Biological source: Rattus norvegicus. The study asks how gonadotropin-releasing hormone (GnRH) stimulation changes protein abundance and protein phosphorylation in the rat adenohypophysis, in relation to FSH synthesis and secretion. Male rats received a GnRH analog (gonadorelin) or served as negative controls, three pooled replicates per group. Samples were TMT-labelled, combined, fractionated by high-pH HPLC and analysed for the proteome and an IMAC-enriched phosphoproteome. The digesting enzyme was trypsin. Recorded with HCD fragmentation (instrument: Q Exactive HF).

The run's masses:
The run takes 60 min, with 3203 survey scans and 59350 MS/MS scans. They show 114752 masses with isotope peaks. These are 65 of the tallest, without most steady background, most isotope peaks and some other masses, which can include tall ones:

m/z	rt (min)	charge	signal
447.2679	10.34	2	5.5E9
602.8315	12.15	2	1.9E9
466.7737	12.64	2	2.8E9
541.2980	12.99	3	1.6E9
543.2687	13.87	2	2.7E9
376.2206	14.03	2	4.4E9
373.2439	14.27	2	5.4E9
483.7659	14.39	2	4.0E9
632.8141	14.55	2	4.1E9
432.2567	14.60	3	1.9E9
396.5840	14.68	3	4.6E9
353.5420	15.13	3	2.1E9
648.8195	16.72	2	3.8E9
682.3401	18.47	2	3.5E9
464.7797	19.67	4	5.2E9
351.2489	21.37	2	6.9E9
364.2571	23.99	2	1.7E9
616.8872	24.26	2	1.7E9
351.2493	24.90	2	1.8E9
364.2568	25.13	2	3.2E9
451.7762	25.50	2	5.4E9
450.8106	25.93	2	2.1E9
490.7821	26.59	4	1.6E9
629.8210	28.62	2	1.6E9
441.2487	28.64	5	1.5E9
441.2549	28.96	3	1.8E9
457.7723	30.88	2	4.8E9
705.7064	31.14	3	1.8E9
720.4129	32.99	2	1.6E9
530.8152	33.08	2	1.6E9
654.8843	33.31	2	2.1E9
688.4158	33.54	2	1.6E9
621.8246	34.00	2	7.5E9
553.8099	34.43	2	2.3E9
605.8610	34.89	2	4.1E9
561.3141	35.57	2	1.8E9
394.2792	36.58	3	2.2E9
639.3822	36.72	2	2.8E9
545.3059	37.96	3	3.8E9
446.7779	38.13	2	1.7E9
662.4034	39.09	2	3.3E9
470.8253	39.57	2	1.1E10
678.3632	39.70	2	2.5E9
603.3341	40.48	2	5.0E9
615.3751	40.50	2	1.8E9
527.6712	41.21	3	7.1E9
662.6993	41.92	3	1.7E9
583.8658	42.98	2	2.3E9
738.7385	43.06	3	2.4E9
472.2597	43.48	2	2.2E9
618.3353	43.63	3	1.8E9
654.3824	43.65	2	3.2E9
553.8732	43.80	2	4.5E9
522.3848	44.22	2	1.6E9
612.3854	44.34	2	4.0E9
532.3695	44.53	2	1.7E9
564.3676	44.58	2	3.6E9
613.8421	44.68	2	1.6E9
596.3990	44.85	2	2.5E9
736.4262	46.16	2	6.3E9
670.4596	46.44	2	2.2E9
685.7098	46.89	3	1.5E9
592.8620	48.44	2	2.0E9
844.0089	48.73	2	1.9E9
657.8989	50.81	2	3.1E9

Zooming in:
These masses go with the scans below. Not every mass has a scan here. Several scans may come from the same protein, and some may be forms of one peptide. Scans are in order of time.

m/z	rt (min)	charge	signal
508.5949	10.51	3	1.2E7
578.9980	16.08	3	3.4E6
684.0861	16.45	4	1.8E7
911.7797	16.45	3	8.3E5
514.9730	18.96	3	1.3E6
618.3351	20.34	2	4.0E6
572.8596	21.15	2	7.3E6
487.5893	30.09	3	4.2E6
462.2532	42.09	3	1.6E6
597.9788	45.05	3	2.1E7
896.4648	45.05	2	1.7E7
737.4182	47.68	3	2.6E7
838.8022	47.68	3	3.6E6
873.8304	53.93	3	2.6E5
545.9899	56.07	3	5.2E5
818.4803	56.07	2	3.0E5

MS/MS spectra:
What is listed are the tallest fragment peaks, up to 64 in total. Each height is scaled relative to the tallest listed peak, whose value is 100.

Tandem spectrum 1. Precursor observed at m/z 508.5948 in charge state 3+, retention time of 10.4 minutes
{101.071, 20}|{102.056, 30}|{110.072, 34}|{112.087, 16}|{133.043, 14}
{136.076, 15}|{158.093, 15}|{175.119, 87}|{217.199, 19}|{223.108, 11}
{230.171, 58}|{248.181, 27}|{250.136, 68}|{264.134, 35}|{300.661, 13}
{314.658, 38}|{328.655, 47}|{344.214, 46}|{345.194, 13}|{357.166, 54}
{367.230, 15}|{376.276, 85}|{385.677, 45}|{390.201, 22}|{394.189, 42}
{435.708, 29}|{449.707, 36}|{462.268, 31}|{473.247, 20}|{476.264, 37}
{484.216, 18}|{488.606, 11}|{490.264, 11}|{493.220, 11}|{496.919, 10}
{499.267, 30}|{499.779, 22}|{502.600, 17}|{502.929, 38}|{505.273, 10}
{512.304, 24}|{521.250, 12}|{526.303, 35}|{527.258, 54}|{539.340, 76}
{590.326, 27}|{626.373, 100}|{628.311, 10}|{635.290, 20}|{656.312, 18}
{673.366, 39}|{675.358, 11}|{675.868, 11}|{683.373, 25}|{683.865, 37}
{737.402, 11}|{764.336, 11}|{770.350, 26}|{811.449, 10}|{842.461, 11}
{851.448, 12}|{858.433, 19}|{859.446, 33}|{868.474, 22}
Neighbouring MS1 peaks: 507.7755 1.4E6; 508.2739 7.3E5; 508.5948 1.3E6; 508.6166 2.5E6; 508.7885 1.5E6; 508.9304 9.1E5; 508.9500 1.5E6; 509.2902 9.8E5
First choice: (+229.16)-C(+57.02)HEGGQSYK(+229.16) (secure)
Source protein: Fibronectin (Fn1, P04937)
Peak assignments:
immonium Q: 101.071
immonium E: 102.056
immonium H: 110.072
immonium C(cam): 133.043
immonium Y: 136.076
cleaved tag: 230.171
b2++: 264.134
b3++: 328.655
b4++: 357.166
y1: 376.276
b5++: 385.677
b1: 390.201
b6++: 449.707
b7-H2O++: 484.216
b7++: 493.220
y7++: 499.267
b2: 527.258
y2: 539.340
y3: 626.373
a3: 628.311
y4-NH3: 737.402
b5: 770.350
y5: 811.449
y6-NH3: 851.448
y6: 868.474

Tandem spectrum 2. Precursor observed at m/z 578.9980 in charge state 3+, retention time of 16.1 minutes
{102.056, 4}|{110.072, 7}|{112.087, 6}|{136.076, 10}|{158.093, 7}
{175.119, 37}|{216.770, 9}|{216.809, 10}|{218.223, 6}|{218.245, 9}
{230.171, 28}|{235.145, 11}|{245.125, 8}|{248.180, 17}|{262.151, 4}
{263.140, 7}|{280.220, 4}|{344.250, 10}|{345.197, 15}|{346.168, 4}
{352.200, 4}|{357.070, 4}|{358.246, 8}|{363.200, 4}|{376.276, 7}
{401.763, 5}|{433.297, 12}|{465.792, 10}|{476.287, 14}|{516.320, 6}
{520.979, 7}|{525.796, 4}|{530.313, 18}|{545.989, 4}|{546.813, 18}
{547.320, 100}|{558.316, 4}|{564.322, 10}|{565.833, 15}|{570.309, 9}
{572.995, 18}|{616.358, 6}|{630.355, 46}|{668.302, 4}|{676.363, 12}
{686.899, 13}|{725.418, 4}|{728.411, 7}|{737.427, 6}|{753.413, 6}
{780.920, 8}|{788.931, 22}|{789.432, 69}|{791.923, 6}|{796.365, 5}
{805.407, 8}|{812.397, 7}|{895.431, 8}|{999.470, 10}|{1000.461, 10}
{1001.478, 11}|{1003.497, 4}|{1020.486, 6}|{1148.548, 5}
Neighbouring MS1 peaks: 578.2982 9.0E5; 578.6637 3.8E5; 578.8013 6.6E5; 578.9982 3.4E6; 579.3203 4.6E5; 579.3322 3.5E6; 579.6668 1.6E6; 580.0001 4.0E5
First choice: (+229.16)-K(+229.16)GASQEAEITSR (secure)
Source protein: Multiple PDZ domain protein (Mpdz, O55164)
Peak assignments:
immonium E: 102.056
immonium R-NH3: 112.087
y1-NH3: 158.093
y1: 175.119
cleaved tag: 230.171
y2-NH3: 245.125
y2: 262.151
y3-NH3: 346.168
b3++: 358.246
y3: 363.200
b4++: 401.763
b5++: 465.792
y4: 476.287
b6++: 530.313
b7++: 565.833
precursor-H2O+++: 572.995
b8++: 630.355
y6: 676.363
b9++: 686.899
b10-H2O++: 728.411
b10++: 737.427
y7: 805.407
y9: 1020.486
y11: 1148.548

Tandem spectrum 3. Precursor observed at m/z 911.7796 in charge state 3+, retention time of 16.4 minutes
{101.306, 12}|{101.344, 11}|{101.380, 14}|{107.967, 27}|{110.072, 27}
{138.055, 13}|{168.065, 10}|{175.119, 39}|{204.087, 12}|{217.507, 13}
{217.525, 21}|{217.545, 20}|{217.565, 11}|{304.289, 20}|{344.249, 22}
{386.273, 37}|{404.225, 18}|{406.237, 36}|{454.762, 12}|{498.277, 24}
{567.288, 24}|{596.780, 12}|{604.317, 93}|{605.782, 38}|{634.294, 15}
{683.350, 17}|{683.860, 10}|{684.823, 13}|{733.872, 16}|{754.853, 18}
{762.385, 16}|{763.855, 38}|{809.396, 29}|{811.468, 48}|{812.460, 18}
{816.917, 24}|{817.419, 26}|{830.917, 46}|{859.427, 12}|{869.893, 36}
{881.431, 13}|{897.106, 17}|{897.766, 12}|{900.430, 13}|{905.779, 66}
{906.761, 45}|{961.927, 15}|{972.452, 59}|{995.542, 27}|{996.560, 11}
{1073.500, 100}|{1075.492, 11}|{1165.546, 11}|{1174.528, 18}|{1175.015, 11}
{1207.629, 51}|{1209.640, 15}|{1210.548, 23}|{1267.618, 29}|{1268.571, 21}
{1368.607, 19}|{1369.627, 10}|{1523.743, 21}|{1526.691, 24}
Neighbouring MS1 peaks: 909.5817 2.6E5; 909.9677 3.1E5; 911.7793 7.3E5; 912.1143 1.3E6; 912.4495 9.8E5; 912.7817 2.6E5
First choice: (+229.16)-RPGAAEPSPDGTTGHTYNQYTQR (secure)
Source protein: Fibronectin (Fn1, P04937)
Peak assignments:
immonium H: 110.072
y1: 175.119
b1: 386.273
y3: 404.225
b6++: 406.237
b7++: 454.762
b8++: 498.277
y4: 567.288
y9-H2O++: 596.780
b10++: 604.317
y9++: 605.782
y10++: 634.294
b12++: 683.350
y11++: 684.823
b13++: 733.872
y13-H2O++: 754.853
b14++: 762.385
y13++: 763.855
y6: 809.396
b6: 811.468
b15++: 830.917
y15++: 869.893
b16++: 881.431
precursor-H2O+++: 905.779
y17++: 961.927
y7: 972.452
b8: 995.542
y8: 1073.500
b19-NH3++: 1075.492
b20++: 1165.546
y22++: 1174.528
b10: 1207.629
y9: 1210.548
y11: 1368.607
b14: 1523.743
y13: 1526.691

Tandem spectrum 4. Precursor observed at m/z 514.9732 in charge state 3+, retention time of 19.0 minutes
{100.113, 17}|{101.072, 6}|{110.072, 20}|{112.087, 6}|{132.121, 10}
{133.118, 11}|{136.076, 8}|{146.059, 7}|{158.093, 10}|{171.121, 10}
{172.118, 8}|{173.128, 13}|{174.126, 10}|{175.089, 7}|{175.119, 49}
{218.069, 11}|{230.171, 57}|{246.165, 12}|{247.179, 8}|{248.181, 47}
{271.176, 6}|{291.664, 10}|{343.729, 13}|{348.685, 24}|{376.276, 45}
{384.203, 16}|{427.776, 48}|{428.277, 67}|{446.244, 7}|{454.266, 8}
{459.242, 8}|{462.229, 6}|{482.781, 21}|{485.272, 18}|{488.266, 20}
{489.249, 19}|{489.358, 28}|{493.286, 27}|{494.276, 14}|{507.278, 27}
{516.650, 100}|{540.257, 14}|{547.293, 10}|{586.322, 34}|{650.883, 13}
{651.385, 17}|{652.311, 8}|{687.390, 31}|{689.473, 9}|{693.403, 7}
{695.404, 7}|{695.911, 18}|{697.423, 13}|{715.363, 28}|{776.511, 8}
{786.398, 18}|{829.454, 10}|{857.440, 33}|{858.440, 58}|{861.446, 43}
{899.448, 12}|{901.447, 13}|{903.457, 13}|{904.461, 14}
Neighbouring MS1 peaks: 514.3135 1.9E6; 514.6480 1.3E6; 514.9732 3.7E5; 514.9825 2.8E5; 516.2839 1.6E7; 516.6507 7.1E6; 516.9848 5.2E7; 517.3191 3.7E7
First choice: (+229.16)-SHQNASSIIK(+229.16) (probable)
Source protein: Multiple PDZ domain protein (Mpdz, O55164)
Peak assignments:
immonium Q: 101.072
immonium H: 110.072
cleaved tag: 230.171
b3++: 291.664
b4++: 348.685
y1: 376.276
b5++: 384.203
b2: 454.266
b7-H2O++: 462.229
y2: 489.358
y4: 689.473
y5: 776.511

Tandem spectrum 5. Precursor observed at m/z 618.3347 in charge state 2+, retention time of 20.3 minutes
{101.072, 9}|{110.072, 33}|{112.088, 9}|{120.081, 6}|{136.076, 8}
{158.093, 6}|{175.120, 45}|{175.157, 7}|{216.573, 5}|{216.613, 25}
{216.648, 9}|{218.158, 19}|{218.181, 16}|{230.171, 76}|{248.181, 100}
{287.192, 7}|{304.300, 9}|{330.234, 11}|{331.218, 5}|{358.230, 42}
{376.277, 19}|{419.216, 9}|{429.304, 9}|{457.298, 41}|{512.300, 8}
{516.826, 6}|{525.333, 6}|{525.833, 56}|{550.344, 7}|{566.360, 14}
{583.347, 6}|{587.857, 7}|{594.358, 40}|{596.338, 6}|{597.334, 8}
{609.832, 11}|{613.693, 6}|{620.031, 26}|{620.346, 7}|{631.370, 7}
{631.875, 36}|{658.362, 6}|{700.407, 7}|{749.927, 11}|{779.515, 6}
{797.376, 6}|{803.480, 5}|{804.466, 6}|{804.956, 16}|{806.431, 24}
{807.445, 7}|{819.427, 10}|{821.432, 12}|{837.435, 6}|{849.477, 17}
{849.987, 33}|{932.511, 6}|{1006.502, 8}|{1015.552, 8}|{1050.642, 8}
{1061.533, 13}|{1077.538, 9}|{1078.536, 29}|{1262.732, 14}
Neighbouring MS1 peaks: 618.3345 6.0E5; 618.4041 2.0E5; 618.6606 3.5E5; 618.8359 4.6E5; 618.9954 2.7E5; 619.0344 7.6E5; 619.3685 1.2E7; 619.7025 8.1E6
First choice: (+229.16)-GPQYGSLER (uncertain)
Source protein: Protein kinase C and casein kinase substrate in neurons protein 1 (Pacsin1, Q9Z0W5), if the peptide is right
Peak assignments:
immonium Q: 101.072
immonium R-NH3: 112.088
immonium Y: 136.076
y1-NH3: 158.093
y1: 175.120
cleaved tag: 230.171
b1: 287.192
b3: 512.300
precursor-NH3++: 609.832
b6: 819.427
b7: 932.511
b8: 1061.533

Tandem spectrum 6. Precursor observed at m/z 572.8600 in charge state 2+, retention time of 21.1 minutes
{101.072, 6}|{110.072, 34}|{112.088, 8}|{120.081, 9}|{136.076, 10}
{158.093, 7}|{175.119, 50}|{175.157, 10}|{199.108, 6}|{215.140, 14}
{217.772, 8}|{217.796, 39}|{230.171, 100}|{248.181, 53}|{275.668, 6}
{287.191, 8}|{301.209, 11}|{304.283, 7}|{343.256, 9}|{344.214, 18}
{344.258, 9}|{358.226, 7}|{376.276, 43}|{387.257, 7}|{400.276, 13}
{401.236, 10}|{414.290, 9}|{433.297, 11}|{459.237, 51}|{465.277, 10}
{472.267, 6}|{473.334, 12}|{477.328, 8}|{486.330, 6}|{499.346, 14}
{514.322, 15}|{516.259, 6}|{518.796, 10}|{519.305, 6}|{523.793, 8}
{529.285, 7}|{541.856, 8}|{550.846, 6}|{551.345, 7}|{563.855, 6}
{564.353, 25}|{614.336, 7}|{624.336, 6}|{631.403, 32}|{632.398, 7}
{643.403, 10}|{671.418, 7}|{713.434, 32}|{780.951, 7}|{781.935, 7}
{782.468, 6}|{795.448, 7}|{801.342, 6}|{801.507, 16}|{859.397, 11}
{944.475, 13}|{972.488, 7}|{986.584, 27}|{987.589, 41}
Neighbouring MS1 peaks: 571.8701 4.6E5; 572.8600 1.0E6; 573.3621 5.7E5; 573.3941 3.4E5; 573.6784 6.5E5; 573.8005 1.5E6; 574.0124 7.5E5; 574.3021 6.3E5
First choice: (+229.16)-NGLGPTK(+229.16) (probable)
Source protein: Fibronectin (Fn1, P04937)
Peak assignments:
cleaved tag: 230.171
b1: 344.214
y1: 376.276
b2: 401.236
y2: 477.328
a3: 486.330
b3: 514.322
precursor-H2O++: 563.855
precursor-NH3++: 564.353
y4: 631.403
y6: 801.507

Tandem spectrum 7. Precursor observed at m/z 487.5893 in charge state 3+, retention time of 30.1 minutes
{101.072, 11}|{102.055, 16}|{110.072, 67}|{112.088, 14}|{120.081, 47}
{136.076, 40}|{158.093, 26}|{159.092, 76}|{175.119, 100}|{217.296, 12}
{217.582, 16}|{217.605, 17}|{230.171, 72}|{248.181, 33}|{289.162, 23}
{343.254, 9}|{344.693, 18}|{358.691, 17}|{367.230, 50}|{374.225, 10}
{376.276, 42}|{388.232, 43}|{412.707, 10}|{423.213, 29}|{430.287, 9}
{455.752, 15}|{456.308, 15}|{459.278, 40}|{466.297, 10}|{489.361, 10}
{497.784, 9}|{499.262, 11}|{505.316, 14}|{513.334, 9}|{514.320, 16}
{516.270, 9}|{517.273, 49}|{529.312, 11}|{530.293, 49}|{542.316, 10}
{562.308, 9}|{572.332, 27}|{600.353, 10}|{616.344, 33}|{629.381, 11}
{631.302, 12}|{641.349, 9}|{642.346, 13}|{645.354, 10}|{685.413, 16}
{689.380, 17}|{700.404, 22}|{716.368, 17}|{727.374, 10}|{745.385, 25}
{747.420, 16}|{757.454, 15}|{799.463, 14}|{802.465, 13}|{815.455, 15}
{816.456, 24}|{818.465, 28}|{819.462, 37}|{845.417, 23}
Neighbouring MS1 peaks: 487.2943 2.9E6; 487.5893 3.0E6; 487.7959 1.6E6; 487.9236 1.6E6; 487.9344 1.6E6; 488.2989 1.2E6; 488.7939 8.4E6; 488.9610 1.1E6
First choice: (+229.16)-HYWEVEVGGR (secure)
Source protein: Tripartite motif-containing 41 (Trim41, F1LMK2)
Peak assignments:
immonium E: 102.055
immonium H: 110.072
immonium R-NH3: 112.088
immonium Y: 136.076
y1-NH3: 158.093
immonium W: 159.092
y1: 175.119
cleaved tag: 230.171
y3: 289.162
b3++: 358.691
b1: 367.230
y4: 388.232
b4++: 423.213
y5-H2O: 499.262
y5: 517.273
b2: 530.293
y6: 616.344
b3: 716.368
y7-H2O: 727.374
y7: 745.385
b4: 845.417

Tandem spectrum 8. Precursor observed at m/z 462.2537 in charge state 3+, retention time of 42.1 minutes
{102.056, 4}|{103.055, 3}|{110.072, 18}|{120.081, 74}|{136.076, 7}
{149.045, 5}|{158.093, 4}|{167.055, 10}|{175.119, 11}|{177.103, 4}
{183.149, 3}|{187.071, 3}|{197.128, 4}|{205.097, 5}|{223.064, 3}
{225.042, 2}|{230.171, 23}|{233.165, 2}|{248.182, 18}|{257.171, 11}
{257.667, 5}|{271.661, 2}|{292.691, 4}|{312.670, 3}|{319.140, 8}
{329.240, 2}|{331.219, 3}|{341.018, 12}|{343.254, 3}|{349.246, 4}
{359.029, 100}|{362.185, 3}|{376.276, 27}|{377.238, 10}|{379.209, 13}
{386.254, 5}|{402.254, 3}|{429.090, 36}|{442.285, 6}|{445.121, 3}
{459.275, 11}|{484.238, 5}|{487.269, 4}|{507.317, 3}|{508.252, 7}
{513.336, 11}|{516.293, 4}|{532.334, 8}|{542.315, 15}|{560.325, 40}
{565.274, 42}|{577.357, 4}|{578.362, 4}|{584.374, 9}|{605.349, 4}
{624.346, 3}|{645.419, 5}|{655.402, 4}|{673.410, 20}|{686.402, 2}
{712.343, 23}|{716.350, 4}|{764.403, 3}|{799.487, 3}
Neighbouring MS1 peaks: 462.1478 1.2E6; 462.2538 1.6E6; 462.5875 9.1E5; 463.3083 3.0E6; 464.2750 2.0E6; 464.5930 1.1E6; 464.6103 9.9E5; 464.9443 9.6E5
First choice: (+229.16)-TAGTLFGEGFR (secure)
Source protein: ATPase family AAA domain-containing protein 3A (Atad3a, Q3KRE0)
Peak assignments:
immonium E: 102.056
immonium F: 120.081
y1-NH3: 158.093
y1: 175.119
cleaved tag: 230.171
b1: 331.219
y3-NH3: 362.185
y3: 379.209
b2: 402.254
b3: 459.275
y4: 508.252
a4: 532.334
b4-H2O: 542.315
b4: 560.325
y5: 565.274
b5-H2O: 655.402
b5: 673.410
y6: 712.343

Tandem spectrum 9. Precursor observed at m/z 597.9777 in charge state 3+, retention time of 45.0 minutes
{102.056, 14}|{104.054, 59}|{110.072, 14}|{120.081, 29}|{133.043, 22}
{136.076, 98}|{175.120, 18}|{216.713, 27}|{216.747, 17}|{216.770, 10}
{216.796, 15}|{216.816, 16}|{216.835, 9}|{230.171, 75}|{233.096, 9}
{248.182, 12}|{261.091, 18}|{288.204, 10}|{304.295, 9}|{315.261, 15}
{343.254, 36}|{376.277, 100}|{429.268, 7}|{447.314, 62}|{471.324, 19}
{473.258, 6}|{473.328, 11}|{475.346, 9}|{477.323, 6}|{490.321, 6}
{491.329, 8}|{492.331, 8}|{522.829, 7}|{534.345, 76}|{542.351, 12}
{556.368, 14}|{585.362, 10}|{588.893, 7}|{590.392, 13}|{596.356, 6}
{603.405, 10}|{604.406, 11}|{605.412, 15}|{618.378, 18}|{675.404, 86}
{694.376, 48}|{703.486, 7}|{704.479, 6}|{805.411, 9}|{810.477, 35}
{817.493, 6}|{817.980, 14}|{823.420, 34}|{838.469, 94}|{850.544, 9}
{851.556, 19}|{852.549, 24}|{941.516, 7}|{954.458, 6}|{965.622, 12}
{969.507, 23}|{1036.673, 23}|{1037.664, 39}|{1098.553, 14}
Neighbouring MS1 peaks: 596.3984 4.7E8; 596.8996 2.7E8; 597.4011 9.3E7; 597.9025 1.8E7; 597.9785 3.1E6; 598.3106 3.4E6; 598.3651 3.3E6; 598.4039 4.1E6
First choice: (+229.16)-IGAFGYMEC(+57.02)SAK(+229.16) (secure)
Source protein: Transforming protein RhoA (Rhoa, P61589)
Peak assignments:
immonium E: 102.056
immonium M: 104.054
immonium F: 120.081
immonium C(cam): 133.043
immonium Y: 136.076
cleaved tag: 230.171
int ME-CO: 233.096
int ME: 261.091
a1: 315.261
b1: 343.254
y1: 376.277
y2: 447.314
y3: 534.345
b4: 618.378
b5: 675.404
y4: 694.376
y5-H2O: 805.411
a6: 810.477
y5: 823.420
b6: 838.469
a7: 941.516
y6: 954.458
b7: 969.507
b8: 1098.553

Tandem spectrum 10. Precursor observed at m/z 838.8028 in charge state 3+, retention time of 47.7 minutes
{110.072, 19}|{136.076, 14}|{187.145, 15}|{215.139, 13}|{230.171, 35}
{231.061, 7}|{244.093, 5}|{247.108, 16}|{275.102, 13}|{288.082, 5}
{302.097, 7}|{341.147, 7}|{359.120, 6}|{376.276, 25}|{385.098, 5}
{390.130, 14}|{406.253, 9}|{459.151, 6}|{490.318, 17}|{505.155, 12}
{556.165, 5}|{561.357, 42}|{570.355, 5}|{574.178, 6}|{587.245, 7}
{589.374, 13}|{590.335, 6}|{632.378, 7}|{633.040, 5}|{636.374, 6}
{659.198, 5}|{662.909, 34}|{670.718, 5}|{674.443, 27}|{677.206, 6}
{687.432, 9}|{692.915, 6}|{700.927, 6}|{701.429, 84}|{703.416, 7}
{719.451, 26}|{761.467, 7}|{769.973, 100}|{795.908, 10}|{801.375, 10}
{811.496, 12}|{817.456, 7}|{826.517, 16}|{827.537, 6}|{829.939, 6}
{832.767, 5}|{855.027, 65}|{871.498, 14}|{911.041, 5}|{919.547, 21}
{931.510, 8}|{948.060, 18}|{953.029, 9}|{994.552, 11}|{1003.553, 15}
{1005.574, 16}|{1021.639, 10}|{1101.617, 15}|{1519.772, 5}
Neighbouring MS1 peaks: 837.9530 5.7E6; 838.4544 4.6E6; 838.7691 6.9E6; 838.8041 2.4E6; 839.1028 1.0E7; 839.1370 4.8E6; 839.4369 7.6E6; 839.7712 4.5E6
First choice: (+229.16)-STATINNIK(+229.16)PGADYTITLY (favoured)
Source protein: Fibronectin (Fn1, P04937), if the peptide is right
Peak assignments:
immonium Y: 136.076
cleaved tag: 230.171
int GAD: 244.093
int PGAD: 341.147
b4: 590.335
b9-NH3++: 692.915
b9++: 701.429
b5: 703.416
b6: 817.456
b13++: 871.498
b7: 931.510
b14++: 953.029
b15-H2O++: 994.552
b15++: 1003.553
b17-H2O++: 1101.617

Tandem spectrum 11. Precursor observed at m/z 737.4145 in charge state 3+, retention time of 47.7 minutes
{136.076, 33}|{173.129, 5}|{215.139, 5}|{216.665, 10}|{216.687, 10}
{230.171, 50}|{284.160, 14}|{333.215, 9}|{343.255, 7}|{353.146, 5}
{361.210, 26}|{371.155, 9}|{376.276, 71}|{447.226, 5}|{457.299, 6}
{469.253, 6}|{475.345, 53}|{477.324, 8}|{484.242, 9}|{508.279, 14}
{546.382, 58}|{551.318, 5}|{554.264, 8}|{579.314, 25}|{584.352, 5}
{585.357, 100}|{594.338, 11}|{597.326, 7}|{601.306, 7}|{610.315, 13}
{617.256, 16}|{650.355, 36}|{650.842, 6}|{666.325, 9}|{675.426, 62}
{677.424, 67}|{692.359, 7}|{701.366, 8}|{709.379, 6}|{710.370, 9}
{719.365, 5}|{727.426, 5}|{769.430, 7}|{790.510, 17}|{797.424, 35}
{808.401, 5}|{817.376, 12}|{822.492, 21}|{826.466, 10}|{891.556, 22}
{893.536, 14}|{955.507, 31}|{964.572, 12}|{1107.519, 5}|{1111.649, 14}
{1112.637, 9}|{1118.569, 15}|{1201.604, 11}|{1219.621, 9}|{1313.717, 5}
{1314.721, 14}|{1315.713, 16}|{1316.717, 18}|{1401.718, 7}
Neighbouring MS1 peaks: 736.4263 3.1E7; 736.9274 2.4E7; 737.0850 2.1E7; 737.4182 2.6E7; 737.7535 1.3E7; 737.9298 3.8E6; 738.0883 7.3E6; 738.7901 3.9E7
First choice: (+229.16)-NLQPGSEYTVTLMAVK(+229.16) isolated at M+1 (secure)
Source protein: Fibronectin (Fn1, P04937)
Peak assignments:
immonium Y: 136.076
int TL: 215.139
cleaved tag: 230.171
int PGSE: 371.155
y1: 376.276
b2: 457.299
y2: 475.345
y3: 546.382
b3: 585.357
y4: 677.424
y5: 790.510
b6: 826.466
y6: 891.556
b7: 955.507
b8: 1118.569
b9-H2O: 1201.604
b9: 1219.621
b11-H2O: 1401.718

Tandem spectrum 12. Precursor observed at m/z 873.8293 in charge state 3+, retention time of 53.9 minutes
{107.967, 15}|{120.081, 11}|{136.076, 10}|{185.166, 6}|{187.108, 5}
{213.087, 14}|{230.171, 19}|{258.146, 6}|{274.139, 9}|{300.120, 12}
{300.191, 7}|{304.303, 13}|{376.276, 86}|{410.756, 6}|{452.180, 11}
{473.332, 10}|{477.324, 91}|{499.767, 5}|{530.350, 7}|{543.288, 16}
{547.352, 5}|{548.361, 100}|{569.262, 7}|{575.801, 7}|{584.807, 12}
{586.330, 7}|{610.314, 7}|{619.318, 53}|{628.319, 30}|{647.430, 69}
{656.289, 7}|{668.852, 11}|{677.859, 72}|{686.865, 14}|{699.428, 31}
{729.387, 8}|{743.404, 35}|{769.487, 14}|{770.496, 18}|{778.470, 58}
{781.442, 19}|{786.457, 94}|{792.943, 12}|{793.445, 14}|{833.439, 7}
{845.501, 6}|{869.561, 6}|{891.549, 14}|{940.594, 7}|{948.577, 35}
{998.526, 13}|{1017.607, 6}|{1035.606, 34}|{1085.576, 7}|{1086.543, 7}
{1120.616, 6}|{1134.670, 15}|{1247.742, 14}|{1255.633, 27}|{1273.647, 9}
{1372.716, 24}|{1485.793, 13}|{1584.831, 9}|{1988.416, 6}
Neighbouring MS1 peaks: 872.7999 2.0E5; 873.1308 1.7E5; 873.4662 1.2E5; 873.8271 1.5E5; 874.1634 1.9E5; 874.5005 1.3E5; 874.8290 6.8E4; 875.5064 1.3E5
First choice: (+229.16)-EINLSPDSTSVIVSGLMVATK(+229.16) (secure)
Source protein: Fibronectin (Fn1, P04937)
Peak assignments:
int SV: 187.108
int PD: 213.087
cleaved tag: 230.171
int SGL: 258.146
int SPD: 300.120
int SVI: 300.191
y1: 376.276
y2: 477.324
y3-H2O: 530.350
y3: 548.361
y4: 647.430
b4: 699.428
y5: 778.470
b5: 786.457
y6: 891.549
y7: 948.577
b7: 998.526
y8-H2O: 1017.607
y8: 1035.606
b8: 1085.576
y9: 1134.670
b10-H2O: 1255.633
b10: 1273.647
b11: 1372.716
b12: 1485.793

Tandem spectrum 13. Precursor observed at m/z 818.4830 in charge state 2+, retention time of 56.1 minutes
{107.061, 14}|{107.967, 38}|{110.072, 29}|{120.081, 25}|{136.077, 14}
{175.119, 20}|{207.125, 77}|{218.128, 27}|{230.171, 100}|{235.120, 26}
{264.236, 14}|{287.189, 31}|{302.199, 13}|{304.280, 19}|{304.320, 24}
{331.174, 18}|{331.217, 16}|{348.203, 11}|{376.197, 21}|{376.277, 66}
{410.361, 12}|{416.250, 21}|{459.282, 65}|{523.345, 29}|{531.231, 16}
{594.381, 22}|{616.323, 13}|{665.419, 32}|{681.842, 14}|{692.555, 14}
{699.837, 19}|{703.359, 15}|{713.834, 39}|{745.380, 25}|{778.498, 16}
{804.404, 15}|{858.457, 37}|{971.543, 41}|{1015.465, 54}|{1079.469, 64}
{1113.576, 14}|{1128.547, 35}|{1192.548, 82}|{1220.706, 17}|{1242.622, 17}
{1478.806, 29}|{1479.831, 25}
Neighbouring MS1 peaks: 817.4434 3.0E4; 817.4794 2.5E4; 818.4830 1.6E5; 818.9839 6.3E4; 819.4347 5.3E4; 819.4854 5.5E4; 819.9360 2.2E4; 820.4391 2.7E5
First choice: (+229.16)-WAEELIAAFK(+229.16) (secure)
Source protein: Citramalyl-CoA lyase, mitochondrial (Clybl, Q5I0K3)
Peak assignments:
immonium F: 120.081
cleaved tag: 230.171
y1: 376.277
b1: 416.250
y2: 523.345
y3: 594.381
b3: 616.323
y4: 665.419
b4: 745.380
y5: 778.498
b5: 858.457
b6: 971.543
y9: 1220.706

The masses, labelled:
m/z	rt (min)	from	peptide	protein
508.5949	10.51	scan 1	(+229.16)-C(+57.02)HEGGQSYK(+229.16)	Fn1
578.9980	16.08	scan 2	(+229.16)-K(+229.16)GASQEAEITSR	Mpdz
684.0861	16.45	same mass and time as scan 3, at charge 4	(+229.16)-RPGAAEPSPDGTTGHTYNQYTQR	Fn1
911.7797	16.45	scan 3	(+229.16)-RPGAAEPSPDGTTGHTYNQYTQR	Fn1
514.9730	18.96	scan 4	(+229.16)-SHQNASSIIK(+229.16)	Mpdz
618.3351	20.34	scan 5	(+229.16)-GPQYGSLER (uncertain)	Pacsin1, if the peptide is right
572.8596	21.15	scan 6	(+229.16)-NGLGPTK(+229.16)	Fn1
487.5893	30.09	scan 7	(+229.16)-HYWEVEVGGR	Trim41
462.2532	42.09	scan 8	(+229.16)-TAGTLFGEGFR	Atad3a
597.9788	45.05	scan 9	(+229.16)-IGAFGYMEC(+57.02)SAK(+229.16)	Rhoa
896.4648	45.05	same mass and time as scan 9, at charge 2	(+229.16)-IGAFGYMEC(+57.02)SAK(+229.16)	Rhoa
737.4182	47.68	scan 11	(+229.16)-NLQPGSEYTVTLMAVK(+229.16) isolated at M+1	Fn1
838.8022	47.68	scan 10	(+229.16)-STATINNIK(+229.16)PGADYTITLY (uncertain)	Fn1, if the peptide is right
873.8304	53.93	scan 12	(+229.16)-EINLSPDSTSVIVSGLMVATK(+229.16)	Fn1
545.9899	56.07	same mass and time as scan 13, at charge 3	(+229.16)-WAEELIAAFK(+229.16)	Clybl
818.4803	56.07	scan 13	(+229.16)-WAEELIAAFK(+229.16)	Clybl

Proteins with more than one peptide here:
- Scans 1, 3, 6, 11 and 12: 5 peptides of Fibronectin (Fn1, P04937). These scans cover residues 142-150, 1054-1069, 1670-1676, 1857-1877 and 2425-2447 of its 2477 residues. Scan 10 may belong here too.
- Scans 2 and 4: 2 peptides of Multiple PDZ domain protein (Mpdz, O55164). These scans cover residues 462-473 and 1397-1406 of its 2054 residues.